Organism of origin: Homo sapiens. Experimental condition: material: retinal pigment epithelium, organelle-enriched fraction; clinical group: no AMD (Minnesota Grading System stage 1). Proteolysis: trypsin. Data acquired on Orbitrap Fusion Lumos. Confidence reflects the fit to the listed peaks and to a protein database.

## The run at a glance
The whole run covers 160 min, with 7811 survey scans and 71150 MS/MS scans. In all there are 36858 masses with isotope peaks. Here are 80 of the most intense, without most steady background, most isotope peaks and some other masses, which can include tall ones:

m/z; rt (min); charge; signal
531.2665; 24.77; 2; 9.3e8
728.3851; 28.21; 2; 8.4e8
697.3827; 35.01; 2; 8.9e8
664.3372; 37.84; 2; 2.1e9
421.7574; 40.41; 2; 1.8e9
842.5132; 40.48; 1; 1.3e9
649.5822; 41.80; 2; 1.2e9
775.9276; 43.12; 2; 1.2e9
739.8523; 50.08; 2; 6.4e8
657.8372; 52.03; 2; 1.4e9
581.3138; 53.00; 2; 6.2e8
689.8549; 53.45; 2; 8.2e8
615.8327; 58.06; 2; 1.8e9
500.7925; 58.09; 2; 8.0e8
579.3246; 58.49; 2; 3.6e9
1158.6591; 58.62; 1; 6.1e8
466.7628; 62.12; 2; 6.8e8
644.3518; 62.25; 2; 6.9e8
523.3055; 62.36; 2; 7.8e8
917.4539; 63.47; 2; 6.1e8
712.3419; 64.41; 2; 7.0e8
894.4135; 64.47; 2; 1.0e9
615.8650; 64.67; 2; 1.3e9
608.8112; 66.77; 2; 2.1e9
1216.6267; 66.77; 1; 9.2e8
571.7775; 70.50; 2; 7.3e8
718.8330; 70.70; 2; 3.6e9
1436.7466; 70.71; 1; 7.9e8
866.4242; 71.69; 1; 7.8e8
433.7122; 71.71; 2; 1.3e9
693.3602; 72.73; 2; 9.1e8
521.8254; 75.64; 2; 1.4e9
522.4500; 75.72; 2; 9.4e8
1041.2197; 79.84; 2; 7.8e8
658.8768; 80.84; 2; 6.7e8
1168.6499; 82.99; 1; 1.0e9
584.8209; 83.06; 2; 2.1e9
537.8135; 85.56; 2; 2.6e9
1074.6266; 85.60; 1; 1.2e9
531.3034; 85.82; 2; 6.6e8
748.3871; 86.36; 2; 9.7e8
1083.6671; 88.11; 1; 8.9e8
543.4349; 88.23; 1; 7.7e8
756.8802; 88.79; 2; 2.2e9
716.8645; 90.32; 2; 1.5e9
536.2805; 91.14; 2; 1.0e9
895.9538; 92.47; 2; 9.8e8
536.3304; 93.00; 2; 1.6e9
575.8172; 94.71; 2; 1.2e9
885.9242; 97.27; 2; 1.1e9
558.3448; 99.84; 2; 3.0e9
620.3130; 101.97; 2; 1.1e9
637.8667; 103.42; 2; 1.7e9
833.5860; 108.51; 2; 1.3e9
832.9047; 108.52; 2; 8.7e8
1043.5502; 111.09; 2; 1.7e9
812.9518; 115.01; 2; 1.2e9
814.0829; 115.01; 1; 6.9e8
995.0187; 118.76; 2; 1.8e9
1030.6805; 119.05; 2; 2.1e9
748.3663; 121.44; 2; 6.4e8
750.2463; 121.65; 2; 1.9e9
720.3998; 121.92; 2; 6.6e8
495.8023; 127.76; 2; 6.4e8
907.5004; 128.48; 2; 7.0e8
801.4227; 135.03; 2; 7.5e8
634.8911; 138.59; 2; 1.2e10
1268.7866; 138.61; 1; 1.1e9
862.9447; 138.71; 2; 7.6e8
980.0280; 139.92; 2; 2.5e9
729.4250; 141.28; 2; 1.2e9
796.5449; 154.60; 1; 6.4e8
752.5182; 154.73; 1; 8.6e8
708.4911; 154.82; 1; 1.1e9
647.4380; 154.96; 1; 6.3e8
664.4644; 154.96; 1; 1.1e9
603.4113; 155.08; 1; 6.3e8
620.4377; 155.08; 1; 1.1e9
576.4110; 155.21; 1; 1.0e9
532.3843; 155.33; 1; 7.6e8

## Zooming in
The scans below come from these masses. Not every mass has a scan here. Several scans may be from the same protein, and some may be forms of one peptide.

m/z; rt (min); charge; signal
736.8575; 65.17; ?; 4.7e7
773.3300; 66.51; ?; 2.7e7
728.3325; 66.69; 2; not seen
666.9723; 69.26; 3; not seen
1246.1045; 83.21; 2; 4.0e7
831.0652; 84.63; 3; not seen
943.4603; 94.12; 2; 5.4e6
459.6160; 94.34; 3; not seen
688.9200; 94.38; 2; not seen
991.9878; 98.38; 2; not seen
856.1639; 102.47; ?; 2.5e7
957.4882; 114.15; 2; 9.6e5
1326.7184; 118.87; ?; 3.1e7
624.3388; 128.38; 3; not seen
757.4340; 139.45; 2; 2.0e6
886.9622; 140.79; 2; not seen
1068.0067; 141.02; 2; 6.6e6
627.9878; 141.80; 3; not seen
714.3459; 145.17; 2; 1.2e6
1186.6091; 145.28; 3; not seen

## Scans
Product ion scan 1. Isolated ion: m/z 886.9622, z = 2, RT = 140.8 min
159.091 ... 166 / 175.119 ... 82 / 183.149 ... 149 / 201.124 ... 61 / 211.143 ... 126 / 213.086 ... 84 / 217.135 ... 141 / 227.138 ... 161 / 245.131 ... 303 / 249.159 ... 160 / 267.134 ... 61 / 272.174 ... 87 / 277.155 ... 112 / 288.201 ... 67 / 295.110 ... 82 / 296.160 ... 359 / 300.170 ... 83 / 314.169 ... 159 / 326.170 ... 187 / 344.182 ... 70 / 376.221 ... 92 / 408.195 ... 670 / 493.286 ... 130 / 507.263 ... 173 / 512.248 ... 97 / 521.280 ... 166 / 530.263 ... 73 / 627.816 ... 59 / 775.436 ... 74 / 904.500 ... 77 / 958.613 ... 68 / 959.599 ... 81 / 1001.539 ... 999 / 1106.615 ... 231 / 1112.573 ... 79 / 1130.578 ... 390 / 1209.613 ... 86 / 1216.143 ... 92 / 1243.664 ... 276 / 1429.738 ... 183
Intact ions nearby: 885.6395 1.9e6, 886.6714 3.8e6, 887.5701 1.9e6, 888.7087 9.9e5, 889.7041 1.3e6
Peak assignments: 175.119 (y1) | 272.174 (y2) | 775.436 (y7) | 904.500 (y8) | 1001.539 (y9) | 1130.578 (y10) | 1243.664 (y11) | 1429.738 (y12) | 344.182 (b3) | 530.263 (b4) | 1112.573 (y10-H2O) | 213.086 (b2-H2O) | 326.170 (b3-H2O) | 512.248 (b4-H2O) | 300.170 (IW internal) | 159.091 (Imm-W)
Interpretation: ETIWLEPEVLFSGPR, 99%
Source protein: Retinoid isomerohydrolase (RPE65, Q16518)

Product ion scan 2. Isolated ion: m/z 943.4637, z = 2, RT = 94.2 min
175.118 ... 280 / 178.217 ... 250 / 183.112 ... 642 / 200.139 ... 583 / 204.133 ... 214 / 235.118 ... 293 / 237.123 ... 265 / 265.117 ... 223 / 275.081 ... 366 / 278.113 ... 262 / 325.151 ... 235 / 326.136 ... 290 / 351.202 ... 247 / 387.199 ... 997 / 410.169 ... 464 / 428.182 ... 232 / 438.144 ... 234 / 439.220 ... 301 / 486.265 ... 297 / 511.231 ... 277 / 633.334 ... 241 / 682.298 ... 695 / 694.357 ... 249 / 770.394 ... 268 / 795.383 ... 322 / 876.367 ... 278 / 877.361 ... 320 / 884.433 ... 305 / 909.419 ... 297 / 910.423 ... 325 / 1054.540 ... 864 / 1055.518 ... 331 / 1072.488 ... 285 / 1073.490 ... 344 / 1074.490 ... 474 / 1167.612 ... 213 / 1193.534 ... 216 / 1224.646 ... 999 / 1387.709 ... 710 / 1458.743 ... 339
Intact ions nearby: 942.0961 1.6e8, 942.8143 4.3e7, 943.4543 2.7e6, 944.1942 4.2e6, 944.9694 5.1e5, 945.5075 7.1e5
Peak assignments: 175.118 (y1) | 387.199 (y3) | 486.265 (y4) | 633.334 (y5) | 770.394 (y6) | 884.433 (y7) | 1054.540 (y9) | 1224.646 (y11) | 1387.709 (y12) | 694.357 (y12++) | 1458.743 (y13) | 265.117 (b2) | 428.182 (b3) | 410.169 (b3-H2O) | 237.123 (a2)
Interpretation: YTYAYGLGLNHFVPDR, 99%
Source protein: Retinoid isomerohydrolase (RPE65, Q16518)

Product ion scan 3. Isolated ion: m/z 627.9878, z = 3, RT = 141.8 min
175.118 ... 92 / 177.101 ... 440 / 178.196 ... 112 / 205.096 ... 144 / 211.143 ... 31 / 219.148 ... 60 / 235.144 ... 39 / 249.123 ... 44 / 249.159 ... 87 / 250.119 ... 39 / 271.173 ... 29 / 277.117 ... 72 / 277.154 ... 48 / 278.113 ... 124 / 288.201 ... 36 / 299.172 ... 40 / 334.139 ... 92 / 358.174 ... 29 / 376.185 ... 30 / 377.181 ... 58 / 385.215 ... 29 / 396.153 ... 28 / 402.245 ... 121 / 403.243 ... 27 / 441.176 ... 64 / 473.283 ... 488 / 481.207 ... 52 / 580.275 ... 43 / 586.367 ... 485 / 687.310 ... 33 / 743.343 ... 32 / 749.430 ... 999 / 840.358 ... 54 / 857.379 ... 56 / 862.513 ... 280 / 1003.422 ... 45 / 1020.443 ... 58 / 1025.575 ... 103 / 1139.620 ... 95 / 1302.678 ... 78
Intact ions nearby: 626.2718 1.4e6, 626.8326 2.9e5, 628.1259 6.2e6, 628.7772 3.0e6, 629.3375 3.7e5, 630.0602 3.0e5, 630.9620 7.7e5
Peak assignments: 175.118 (y1) | 288.201 (y2) | 402.245 (y3) | 473.283 (y4) | 586.367 (y5) | 749.430 (y6) | 862.513 (y7) | 1025.575 (y8) | 1139.620 (y9) | 1302.678 (y10) | 205.096 (b2) | 334.139 (b3) | 481.207 (b4) | 580.275 (b5) | 743.343 (b6) | 857.379 (b7) | 1020.443 (b8) | 271.173 (y2-NH3) | 385.215 (y3-NH3) | 840.358 (b7-NH3) | 1003.422 (b8-NH3) | 177.101 (a2) | 249.123 (FE-CO internal) | 249.159 (YL-CO internal) | 250.119 (YN-CO internal) | 277.117 (FE internal) | 277.154 (YL internal) | 278.113 (YN internal) | 299.172 (LAN internal) | 358.174 (EFV-H2O internal) | 376.185 (EFV internal) | 377.181 (VYN internal) | 441.176 (YNY internal)
Interpretation: GFEFVYNYLYLANLR, 99%
Source protein: Retinoid isomerohydrolase (RPE65, Q16518)

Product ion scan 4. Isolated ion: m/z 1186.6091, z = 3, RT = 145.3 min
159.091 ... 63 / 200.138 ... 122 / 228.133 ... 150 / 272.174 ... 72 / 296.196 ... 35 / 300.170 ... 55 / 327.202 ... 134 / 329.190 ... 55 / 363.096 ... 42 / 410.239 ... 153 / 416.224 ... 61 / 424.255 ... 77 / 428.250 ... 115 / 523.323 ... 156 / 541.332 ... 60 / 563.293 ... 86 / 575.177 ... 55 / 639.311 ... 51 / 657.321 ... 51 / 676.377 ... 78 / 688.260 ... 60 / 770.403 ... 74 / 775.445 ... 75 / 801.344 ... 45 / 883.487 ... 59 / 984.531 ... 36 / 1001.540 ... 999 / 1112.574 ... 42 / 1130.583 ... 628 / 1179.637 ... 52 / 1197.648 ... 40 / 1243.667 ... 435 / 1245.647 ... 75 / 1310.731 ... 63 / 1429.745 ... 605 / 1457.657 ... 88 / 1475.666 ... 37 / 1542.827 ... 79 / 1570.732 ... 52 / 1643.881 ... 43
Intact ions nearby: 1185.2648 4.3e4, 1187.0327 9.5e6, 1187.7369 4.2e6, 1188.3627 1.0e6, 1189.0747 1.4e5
Compared with scan 1, the neutral mass is about 1784.90 Da heavier. Recurring here: scan 1's y2, y7, y9, y10, y11 and y12.
Peak assignments: 272.174 (y2) | 329.190 (y3) | 416.224 (y4) | 563.293 (y5) | 676.377 (y6) | 775.445 (y7) | 1001.540 (y9) | 1130.583 (y10) | 1243.667 (y11) | 1429.745 (y12) | 1542.827 (y13) | 1643.881 (y14) | 228.133 (b2) | 327.202 (b3) | 428.250 (b4) | 541.332 (b5) | 1197.648 (b12) | 1310.731 (b13) | 1112.574 (y10-H2O) | 410.239 (b4-H2O) | 523.323 (b5-H2O) | 1179.637 (b12-H2O) | 200.138 (a2) | 300.170 (IW internal) | 363.096 (C[Carbamidomethyl]SD internal) | 159.091 (Imm-W)
Interpretation: NLVTLPNTTATAILC[Carbamidomethyl]SDETIWLEPEVLFSGPR, 99%
Source protein: Retinoid isomerohydrolase (RPE65, Q16518)

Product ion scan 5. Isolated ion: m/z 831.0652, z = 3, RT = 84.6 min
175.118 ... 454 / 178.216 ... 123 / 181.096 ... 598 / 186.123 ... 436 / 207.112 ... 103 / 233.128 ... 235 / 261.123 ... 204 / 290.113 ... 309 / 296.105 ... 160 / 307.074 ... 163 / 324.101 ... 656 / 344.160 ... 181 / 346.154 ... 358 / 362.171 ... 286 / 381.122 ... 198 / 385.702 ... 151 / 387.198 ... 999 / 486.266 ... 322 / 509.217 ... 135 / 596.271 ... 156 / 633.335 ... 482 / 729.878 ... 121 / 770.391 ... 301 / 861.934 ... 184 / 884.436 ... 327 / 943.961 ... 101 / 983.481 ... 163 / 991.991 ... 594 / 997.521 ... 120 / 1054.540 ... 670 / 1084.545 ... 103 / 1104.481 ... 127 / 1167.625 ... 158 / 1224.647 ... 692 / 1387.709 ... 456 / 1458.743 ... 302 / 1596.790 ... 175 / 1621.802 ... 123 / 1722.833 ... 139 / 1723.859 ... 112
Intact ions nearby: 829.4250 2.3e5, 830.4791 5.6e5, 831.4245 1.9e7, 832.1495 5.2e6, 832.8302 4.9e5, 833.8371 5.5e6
Against scan 2, this peptide measures about 605.26 Da heavier. The peaks in common include scan 2's y4, y5, y6, y7, y9, y11, y12 and y13.
Peak assignments: 175.118 (y1) | 387.198 (y3) | 486.266 (y4) | 633.335 (y5) | 770.391 (y6) | 385.702 (y6++) | 884.436 (y7) | 997.521 (y8) | 1054.540 (y9) | 1167.625 (y10) | 1224.647 (y11) | 1387.709 (y12) | 1458.743 (y13) | 729.878 (y13++) | 1621.802 (y14) | 861.934 (y15++) | 991.991 (y17++) | 1084.545 (y19++) | 324.101 (b2) | 381.122 (b3) | 509.217 (b4) | 1104.481 (b9) | 983.481 (y17-NH3++) | 296.105 (a2) | 186.123 (GK internal) | 233.128 (PY-CO internal) | 261.123 (PY internal) | 344.160 (PYT-H2O internal) | 346.154 (C[Carbamidomethyl]GK internal) | 362.171 (PYT internal) | 596.271 (PYTYA internal)
Interpretation: YC[Carbamidomethyl]GKPYTYAYGLGLNHFVPDR, 99%
Source protein: Retinoid isomerohydrolase (RPE65, Q16518)

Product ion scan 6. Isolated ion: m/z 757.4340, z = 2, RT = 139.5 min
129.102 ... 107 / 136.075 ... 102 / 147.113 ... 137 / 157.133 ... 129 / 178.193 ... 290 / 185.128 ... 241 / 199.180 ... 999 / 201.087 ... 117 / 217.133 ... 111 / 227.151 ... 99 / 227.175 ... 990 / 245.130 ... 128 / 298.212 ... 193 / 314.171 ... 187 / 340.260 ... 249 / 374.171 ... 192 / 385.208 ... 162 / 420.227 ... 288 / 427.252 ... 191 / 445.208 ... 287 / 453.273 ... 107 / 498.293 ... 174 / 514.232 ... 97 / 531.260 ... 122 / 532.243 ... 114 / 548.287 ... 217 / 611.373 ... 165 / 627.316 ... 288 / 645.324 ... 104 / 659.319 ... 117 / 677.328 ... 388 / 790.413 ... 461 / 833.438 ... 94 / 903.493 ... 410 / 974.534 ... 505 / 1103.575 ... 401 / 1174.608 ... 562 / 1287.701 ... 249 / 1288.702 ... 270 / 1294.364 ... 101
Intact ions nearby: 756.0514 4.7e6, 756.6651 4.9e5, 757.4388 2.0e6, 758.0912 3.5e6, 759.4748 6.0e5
Peak assignments: 147.113 (y1) | 420.227 (y3) | 548.287 (y4) | 677.328 (y5) | 790.413 (y6) | 903.493 (y7) | 974.534 (y8) | 1103.575 (y9) | 1174.608 (y10) | 1287.701 (y11) | 227.175 (b2) | 340.260 (b3) | 611.373 (b6) | 129.102 (y1-H2O) | 531.260 (y4-NH3) | 659.319 (y5-H2O) | 199.180 (a2) | 157.133 (LA-CO internal) | 185.128 (LA internal) | 201.087 (AE internal) | 298.212 (LLA internal) | 314.171 (LAE internal) | 385.208 (LAEA internal) | 427.252 (LLAE internal) | 1288.702 (y11 M+1)
Interpretation: LLLAEALLEQC[Carbamidomethyl]LK, 99%
Source protein: Tetratricopeptide repeat protein 7A (TTC7A, Q9ULT0)

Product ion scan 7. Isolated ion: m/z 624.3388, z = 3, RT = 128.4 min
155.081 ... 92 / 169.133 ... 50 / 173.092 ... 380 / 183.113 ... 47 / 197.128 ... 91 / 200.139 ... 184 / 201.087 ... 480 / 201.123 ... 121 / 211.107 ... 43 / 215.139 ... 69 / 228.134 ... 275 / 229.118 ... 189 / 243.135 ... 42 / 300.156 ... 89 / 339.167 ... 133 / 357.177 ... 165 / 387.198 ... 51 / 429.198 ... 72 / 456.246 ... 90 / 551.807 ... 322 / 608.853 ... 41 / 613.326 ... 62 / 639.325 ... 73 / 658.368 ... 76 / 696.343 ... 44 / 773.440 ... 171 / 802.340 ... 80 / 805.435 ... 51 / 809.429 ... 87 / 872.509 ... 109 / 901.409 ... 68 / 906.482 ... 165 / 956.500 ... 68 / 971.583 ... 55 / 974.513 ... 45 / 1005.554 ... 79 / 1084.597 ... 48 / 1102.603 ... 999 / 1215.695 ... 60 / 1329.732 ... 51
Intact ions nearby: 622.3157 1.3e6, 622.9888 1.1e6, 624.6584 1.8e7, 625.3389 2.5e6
Peak assignments: 658.368 (y5) | 805.435 (y6) | 906.482 (y7) | 1005.554 (y8) | 1102.603 (y9) | 551.807 (y9++) | 1215.695 (y10) | 1329.732 (y11) | 201.087 (b2) | 300.156 (b3) | 429.198 (b4) | 1084.597 (y9-H2O) | 173.092 (a2) | 169.133 (PV-CO internal) | 183.113 (VT-H2O internal) | 197.128 (PV internal) | 200.139 (IN-CO internal) | 201.123 (VT internal) | 211.107 (EV-H2O internal) | 215.139 (EI-CO internal) | 228.134 (IN internal) | 229.118 (EV internal) | 243.135 (EI internal) | 339.167 (EIN-H2O internal) | 357.177 (EIN internal) | 456.246 (VEIN internal) | 639.325 (PVTFH[Carbamidomethyl] internal) | 696.343 (PVTFH[Carbamidomethyl]G internal)
Interpretation: AEVEINIPVTFH[Carbamidomethyl]GLFK, 65%
Source protein: Retinoid isomerohydrolase (RPE65, Q16518), if the peptide is right

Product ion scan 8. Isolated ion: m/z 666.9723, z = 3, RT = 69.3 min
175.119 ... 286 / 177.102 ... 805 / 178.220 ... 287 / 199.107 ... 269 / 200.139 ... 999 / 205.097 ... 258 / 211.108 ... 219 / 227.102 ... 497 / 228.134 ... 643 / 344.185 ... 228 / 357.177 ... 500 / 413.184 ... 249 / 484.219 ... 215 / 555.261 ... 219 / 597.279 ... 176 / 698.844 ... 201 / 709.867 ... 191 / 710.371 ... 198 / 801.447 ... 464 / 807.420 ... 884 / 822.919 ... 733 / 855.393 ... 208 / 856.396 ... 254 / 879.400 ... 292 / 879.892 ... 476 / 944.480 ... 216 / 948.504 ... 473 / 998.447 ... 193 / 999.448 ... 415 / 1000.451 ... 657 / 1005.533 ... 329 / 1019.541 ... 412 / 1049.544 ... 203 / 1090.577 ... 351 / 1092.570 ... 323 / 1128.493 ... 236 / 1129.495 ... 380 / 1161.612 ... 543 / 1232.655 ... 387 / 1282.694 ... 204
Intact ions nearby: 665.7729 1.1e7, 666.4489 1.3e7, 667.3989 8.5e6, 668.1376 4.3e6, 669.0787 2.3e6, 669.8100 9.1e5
Peak assignments: 175.119 (y1) | 597.279 (y4) | 710.371 (y5) | 807.420 (y6) | 1049.544 (y8) | 698.844 (y11++) | 879.400 (y14++) | 357.177 (b4)
Interpretation: AGIDDMSMENKPLYQMR, 99%
Source protein: Tetratricopeptide repeat protein 7A (TTC7A, Q9ULT0)
Probably mixed in: NLEPEWAAAASEVKEQTK, charge 3, m/z 667.67; its peaks: 228.134 (b2) | 948.504 (y8) | 1019.541 (y9) | 1090.577 (y10) | 1161.612 (y11) | 1232.655 (y12)

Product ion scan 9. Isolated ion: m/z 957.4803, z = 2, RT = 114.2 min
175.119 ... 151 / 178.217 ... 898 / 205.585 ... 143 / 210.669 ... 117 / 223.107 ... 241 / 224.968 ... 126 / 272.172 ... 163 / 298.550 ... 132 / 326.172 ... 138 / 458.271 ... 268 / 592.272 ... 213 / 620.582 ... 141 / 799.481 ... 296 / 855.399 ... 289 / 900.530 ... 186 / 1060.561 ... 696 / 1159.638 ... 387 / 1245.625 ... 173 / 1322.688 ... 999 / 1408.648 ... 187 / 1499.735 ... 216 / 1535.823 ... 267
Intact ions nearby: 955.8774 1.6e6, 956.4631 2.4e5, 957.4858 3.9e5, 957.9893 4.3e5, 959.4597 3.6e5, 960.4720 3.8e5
Peak assignments: 175.119 (y1) | 272.172 (y2) | 799.481 (y7) | 900.530 (y8) | 1060.561 (y9) | 1159.638 (y10) | 1322.688 (y11) | 592.272 (b5) | 223.107 (a2)
Interpretation: SYQNVYVC[Carbamidomethyl]TGPLFLPR, 99%
Source protein: Endonuclease G, mitochondrial (ENDOG, Q14249)

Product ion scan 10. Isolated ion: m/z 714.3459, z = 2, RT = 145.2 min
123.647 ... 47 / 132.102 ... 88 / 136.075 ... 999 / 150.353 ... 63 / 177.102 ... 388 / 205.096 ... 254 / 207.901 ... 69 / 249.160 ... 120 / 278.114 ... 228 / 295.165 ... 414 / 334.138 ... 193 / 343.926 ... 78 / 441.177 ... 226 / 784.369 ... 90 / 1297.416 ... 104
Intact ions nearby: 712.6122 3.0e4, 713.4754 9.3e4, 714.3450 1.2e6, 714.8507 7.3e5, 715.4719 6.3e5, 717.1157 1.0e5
Compared with scan 3, this peptide measures about 454.26 Da lighter. The peaks in common include scan 3's b2 and b3. Moved by the same mass: that scan's y5 to 132.102 (y1 here), y6 to 295.165 (y2 here).
Peak assignments: 132.102 (y1) | 295.165 (y2) | 205.096 (b2) | 334.138 (b3) | 177.102 (a2) | 278.114 (YN internal) | 441.177 (YNY internal) | 136.075 (Imm-Y)
Interpretation: GFEFVYNYLYL, 80%
Source protein: Retinoid isomerohydrolase (RPE65, Q16518), if the peptide is right

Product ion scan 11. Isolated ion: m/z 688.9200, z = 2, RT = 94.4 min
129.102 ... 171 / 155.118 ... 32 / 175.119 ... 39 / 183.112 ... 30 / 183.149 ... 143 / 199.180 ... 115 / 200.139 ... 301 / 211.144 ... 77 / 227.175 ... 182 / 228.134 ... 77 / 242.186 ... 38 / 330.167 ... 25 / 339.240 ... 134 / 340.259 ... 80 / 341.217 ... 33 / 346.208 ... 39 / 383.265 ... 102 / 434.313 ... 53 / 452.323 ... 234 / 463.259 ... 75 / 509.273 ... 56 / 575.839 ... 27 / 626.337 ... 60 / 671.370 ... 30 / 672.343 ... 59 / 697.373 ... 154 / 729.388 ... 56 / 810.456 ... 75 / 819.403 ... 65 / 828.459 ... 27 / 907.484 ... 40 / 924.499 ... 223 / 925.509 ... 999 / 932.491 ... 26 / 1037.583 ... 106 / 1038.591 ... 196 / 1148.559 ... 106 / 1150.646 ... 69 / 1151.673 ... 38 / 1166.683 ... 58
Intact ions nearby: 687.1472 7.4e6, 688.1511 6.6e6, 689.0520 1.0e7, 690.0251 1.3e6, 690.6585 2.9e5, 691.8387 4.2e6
Peak assignments: 175.119 (y1) | 626.337 (y5) | 697.373 (y6) | 810.456 (y7) | 924.499 (y8) | 1037.583 (y9) | 575.839 (y10++) | 227.175 (b2) | 340.259 (b3) | 199.180 (a2) | 341.217 (LLN internal)
Interpretation: LLLLNLASNHLR, 99%
Source protein: Chondroadherin-like protein (CHADL, Q6NUI6)
Probably mixed in: NISELFYYAQK, charge 2, m/z 688.35; its peaks: 228.134 (b2) | 346.208 (y3) | 509.273 (y4) | 819.403 (y6) | 932.491 (y7) | 1148.559 (y9)

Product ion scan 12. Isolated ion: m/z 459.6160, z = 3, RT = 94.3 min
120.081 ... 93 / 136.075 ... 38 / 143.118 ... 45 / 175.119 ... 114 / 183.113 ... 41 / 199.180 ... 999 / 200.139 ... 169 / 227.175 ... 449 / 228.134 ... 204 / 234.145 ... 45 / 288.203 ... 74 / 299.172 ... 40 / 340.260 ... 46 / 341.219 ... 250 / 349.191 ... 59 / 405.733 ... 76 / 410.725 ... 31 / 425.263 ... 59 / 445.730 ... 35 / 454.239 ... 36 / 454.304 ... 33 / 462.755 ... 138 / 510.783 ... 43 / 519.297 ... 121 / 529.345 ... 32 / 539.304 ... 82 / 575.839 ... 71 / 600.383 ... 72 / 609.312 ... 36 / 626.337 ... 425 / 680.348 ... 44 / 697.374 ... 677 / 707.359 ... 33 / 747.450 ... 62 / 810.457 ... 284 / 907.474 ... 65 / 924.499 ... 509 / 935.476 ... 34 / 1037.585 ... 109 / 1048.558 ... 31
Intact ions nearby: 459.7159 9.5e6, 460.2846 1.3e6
The same neutral mass as scan 11, in a different charge state and at about the same time. Shared peaks include scan 11's b3, y1, y5, y6, y7, y8, y9 and y10++.
Peak assignments: 175.119 (y1) | 288.203 (y2) | 425.263 (y3) | 539.304 (y4) | 626.337 (y5) | 697.374 (y6) | 349.191 (y6++) | 810.457 (y7) | 405.733 (y7++) | 924.499 (y8) | 462.755 (y8++) | 1037.585 (y9) | 519.297 (y9++) | 575.839 (y10++) | 227.175 (b2) | 340.260 (b3) | 609.312 (y5-NH3) | 680.348 (y6-NH3) | 907.474 (y8-NH3) | 454.239 (y8-NH3++) | 510.783 (y9-NH3++) | 199.180 (a2) | 200.139 (LN-CO internal) | 228.134 (LN internal) | 299.172 (NLA internal) | 341.219 (LLN internal) | 454.304 (LLLN internal)
Interpretation: LLLLNLASNHLR, 99%
Source protein: Chondroadherin-like protein (CHADL, Q6NUI6)

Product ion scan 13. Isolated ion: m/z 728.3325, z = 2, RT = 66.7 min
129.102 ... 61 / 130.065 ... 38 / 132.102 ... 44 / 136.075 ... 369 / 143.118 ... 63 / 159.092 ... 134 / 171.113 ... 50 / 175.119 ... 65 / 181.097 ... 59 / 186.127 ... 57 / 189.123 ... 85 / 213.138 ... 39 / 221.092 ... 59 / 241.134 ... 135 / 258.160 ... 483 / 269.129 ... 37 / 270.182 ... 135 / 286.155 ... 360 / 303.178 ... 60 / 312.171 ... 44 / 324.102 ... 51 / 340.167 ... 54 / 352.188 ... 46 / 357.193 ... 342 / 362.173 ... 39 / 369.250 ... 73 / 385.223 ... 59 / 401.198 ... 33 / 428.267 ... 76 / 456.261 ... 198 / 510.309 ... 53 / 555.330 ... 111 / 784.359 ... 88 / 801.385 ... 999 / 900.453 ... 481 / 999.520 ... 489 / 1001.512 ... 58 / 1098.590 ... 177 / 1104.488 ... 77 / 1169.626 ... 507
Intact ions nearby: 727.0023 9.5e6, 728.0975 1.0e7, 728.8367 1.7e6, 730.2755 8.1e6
Compared with scan 5, the neutral mass is about 1035.52 Da lighter. The peaks in common include scan 5's b2 and b9. Moved by the same mass: that scan's y10 to 132.102 (y1 here), y11 to 189.123 (y2 here), y12 to 352.188 (y3 here).
Peak assignments: 132.102 (y1) | 189.123 (y2) | 352.188 (y3) | 324.102 (b2) | 1104.488 (b9) | 171.113 (y2-H2O) | 136.075 (Imm-Y)
Interpretation: YC[Carbamidomethyl]GKPYTYAYGL, 60%
Source protein: Retinoid isomerohydrolase (RPE65, Q16518), if the peptide is right

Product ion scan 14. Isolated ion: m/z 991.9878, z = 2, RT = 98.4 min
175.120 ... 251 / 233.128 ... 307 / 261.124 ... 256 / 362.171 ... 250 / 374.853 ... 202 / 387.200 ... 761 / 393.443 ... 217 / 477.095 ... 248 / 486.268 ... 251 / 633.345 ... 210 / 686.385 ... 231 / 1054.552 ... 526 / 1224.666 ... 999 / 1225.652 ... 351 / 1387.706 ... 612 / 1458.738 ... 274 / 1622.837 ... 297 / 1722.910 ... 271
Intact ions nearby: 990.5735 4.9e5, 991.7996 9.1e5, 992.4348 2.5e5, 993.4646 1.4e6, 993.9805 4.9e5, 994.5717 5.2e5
Against scan 2, the neutral mass is about 97.05 Da heavier. The peaks in common include that scan's y1, y3, y4, y5, y9, y11, y12 and y13. Moved by the same mass: scan 2's b2 to 362.171 (b3 here).
Peak assignments: 175.120 (y1) | 387.200 (y3) | 486.268 (y4) | 633.345 (y5) | 1054.552 (y9) | 1224.666 (y11) | 1387.706 (y12) | 1458.738 (y13) | 261.124 (b2) | 362.171 (b3) | 233.128 (a2)
Interpretation: PYTYAYGLGLNHFVPDR, 99%
Source protein: Retinoid isomerohydrolase (RPE65, Q16518)

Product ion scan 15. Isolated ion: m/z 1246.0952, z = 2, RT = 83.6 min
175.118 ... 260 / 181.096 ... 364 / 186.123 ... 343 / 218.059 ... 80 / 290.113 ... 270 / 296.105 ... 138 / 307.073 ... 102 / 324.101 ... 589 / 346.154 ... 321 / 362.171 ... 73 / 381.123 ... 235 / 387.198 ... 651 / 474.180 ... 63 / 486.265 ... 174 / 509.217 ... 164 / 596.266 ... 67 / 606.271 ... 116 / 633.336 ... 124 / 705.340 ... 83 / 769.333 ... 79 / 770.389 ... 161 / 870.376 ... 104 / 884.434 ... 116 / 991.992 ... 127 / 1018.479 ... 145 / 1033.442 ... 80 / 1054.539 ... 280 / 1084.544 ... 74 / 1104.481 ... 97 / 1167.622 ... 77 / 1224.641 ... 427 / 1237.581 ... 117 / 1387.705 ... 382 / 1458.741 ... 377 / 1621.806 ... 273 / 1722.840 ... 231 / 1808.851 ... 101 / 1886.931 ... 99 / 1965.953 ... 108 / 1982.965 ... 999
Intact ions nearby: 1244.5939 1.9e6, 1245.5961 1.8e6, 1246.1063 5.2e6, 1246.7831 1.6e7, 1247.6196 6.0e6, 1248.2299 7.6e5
Same neutral mass as scan 5, in a different charge state. Shared peaks include scan 5's y9, y10, y11, y12, y13, y14, y17++ and y19++.
Peak assignments: 175.118 (y1) | 387.198 (y3) | 486.265 (y4) | 633.336 (y5) | 770.389 (y6) | 884.434 (y7) | 1054.539 (y9) | 1167.622 (y10) | 1224.641 (y11) | 1387.705 (y12) | 1458.741 (y13) | 1621.806 (y14) | 1722.840 (y15) | 1982.965 (y17) | 991.992 (y17++) | 1084.544 (y19++) | 324.101 (b2) | 381.123 (b3) | 509.217 (b4) | 606.271 (b5) | 769.333 (b6) | 870.376 (b7) | 1033.442 (b8) | 1104.481 (b9) | 1965.953 (y17-NH3) | 296.105 (a2) | 1237.581 (precursor-NH3++) | 186.123 (GK internal) | 218.059 (C[Carbamidomethyl]G internal) | 346.154 (C[Carbamidomethyl]GK internal) | 362.171 (PYT internal) | 596.266 (PYTYA internal)
Interpretation: YC[Carbamidomethyl]GKPYTYAYGLGLNHFVPDR, 99%
Source protein: Retinoid isomerohydrolase (RPE65, Q16518)

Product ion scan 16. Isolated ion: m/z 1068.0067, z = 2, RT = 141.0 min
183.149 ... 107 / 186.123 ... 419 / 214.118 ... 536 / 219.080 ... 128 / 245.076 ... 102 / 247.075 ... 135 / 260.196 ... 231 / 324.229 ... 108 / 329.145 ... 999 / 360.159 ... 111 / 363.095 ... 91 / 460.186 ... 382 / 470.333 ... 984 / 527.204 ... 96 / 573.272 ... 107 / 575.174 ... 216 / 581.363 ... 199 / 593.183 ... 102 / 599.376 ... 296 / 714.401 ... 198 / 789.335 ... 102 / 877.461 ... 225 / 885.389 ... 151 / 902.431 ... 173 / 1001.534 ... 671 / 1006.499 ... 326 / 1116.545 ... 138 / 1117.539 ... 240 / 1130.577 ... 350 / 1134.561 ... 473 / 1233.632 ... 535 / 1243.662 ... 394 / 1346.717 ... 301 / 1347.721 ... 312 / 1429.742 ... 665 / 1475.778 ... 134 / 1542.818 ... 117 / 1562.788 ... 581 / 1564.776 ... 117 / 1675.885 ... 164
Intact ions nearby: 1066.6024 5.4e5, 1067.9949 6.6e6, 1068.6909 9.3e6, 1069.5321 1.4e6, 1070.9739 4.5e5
Against scan 1, this peptide measures about 362.09 Da heavier. Shared peaks include scan 1's y9, y10, y11 and y12.
Peak assignments: 1001.534 (y9) | 1130.577 (y10) | 1243.662 (y11) | 1429.742 (y12) | 1542.818 (y13) | 363.095 (b3) | 593.183 (b5) | 575.174 (b5-H2O)
Interpretation: C[Carbamidomethyl]SDETIWLEPEVLFSGPR, 90%
Source protein: Retinoid isomerohydrolase (RPE65, Q16518)

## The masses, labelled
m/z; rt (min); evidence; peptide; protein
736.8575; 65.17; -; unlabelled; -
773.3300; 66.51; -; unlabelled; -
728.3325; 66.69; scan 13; YC[Carbamidomethyl]GKPYTYAYGL (uncertain); RPE65, if the peptide is right
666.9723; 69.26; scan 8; AGIDDMSMENKPLYQMR; TTC7A
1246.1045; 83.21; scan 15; YC[Carbamidomethyl]GKPYTYAYGLGLNHFVPDR; RPE65
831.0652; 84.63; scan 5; YC[Carbamidomethyl]GKPYTYAYGLGLNHFVPDR; RPE65
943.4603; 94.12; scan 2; YTYAYGLGLNHFVPDR; RPE65
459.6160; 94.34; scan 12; LLLLNLASNHLR; CHADL
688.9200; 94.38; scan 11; LLLLNLASNHLR; CHADL
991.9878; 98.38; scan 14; PYTYAYGLGLNHFVPDR; RPE65
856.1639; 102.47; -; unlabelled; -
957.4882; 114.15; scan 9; SYQNVYVC[Carbamidomethyl]TGPLFLPR; ENDOG
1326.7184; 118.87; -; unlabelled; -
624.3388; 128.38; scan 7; AEVEINIPVTFH[Carbamidomethyl]GLFK (uncertain); RPE65, if the peptide is right
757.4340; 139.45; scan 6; LLLAEALLEQC[Carbamidomethyl]LK; TTC7A
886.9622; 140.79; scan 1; ETIWLEPEVLFSGPR; RPE65
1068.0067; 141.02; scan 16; C[Carbamidomethyl]SDETIWLEPEVLFSGPR; RPE65
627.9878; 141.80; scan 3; GFEFVYNYLYLANLR; RPE65
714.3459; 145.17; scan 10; GFEFVYNYLYL (uncertain); RPE65, if the peptide is right
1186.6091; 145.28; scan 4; NLVTLPNTTATAILC[Carbamidomethyl]SDETIWLEPEVLFSGPR; RPE65

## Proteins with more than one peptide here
- Scans 1, 2, 3, 4, 5, 14, 15 and 16: 7 peptides of Retinoid isomerohydrolase (RPE65, Q16518). These scans cover residues 333-347, 382-413 and 426-446 of its 533 residues. Scans 7, 10 and 13 may belong here too.
- Scans 6 and 8: 2 peptides of Tetratricopeptide repeat protein 7A (TTC7A, Q9ULT0). These scans cover residues 67-79 and 147-163 of its 858 residues.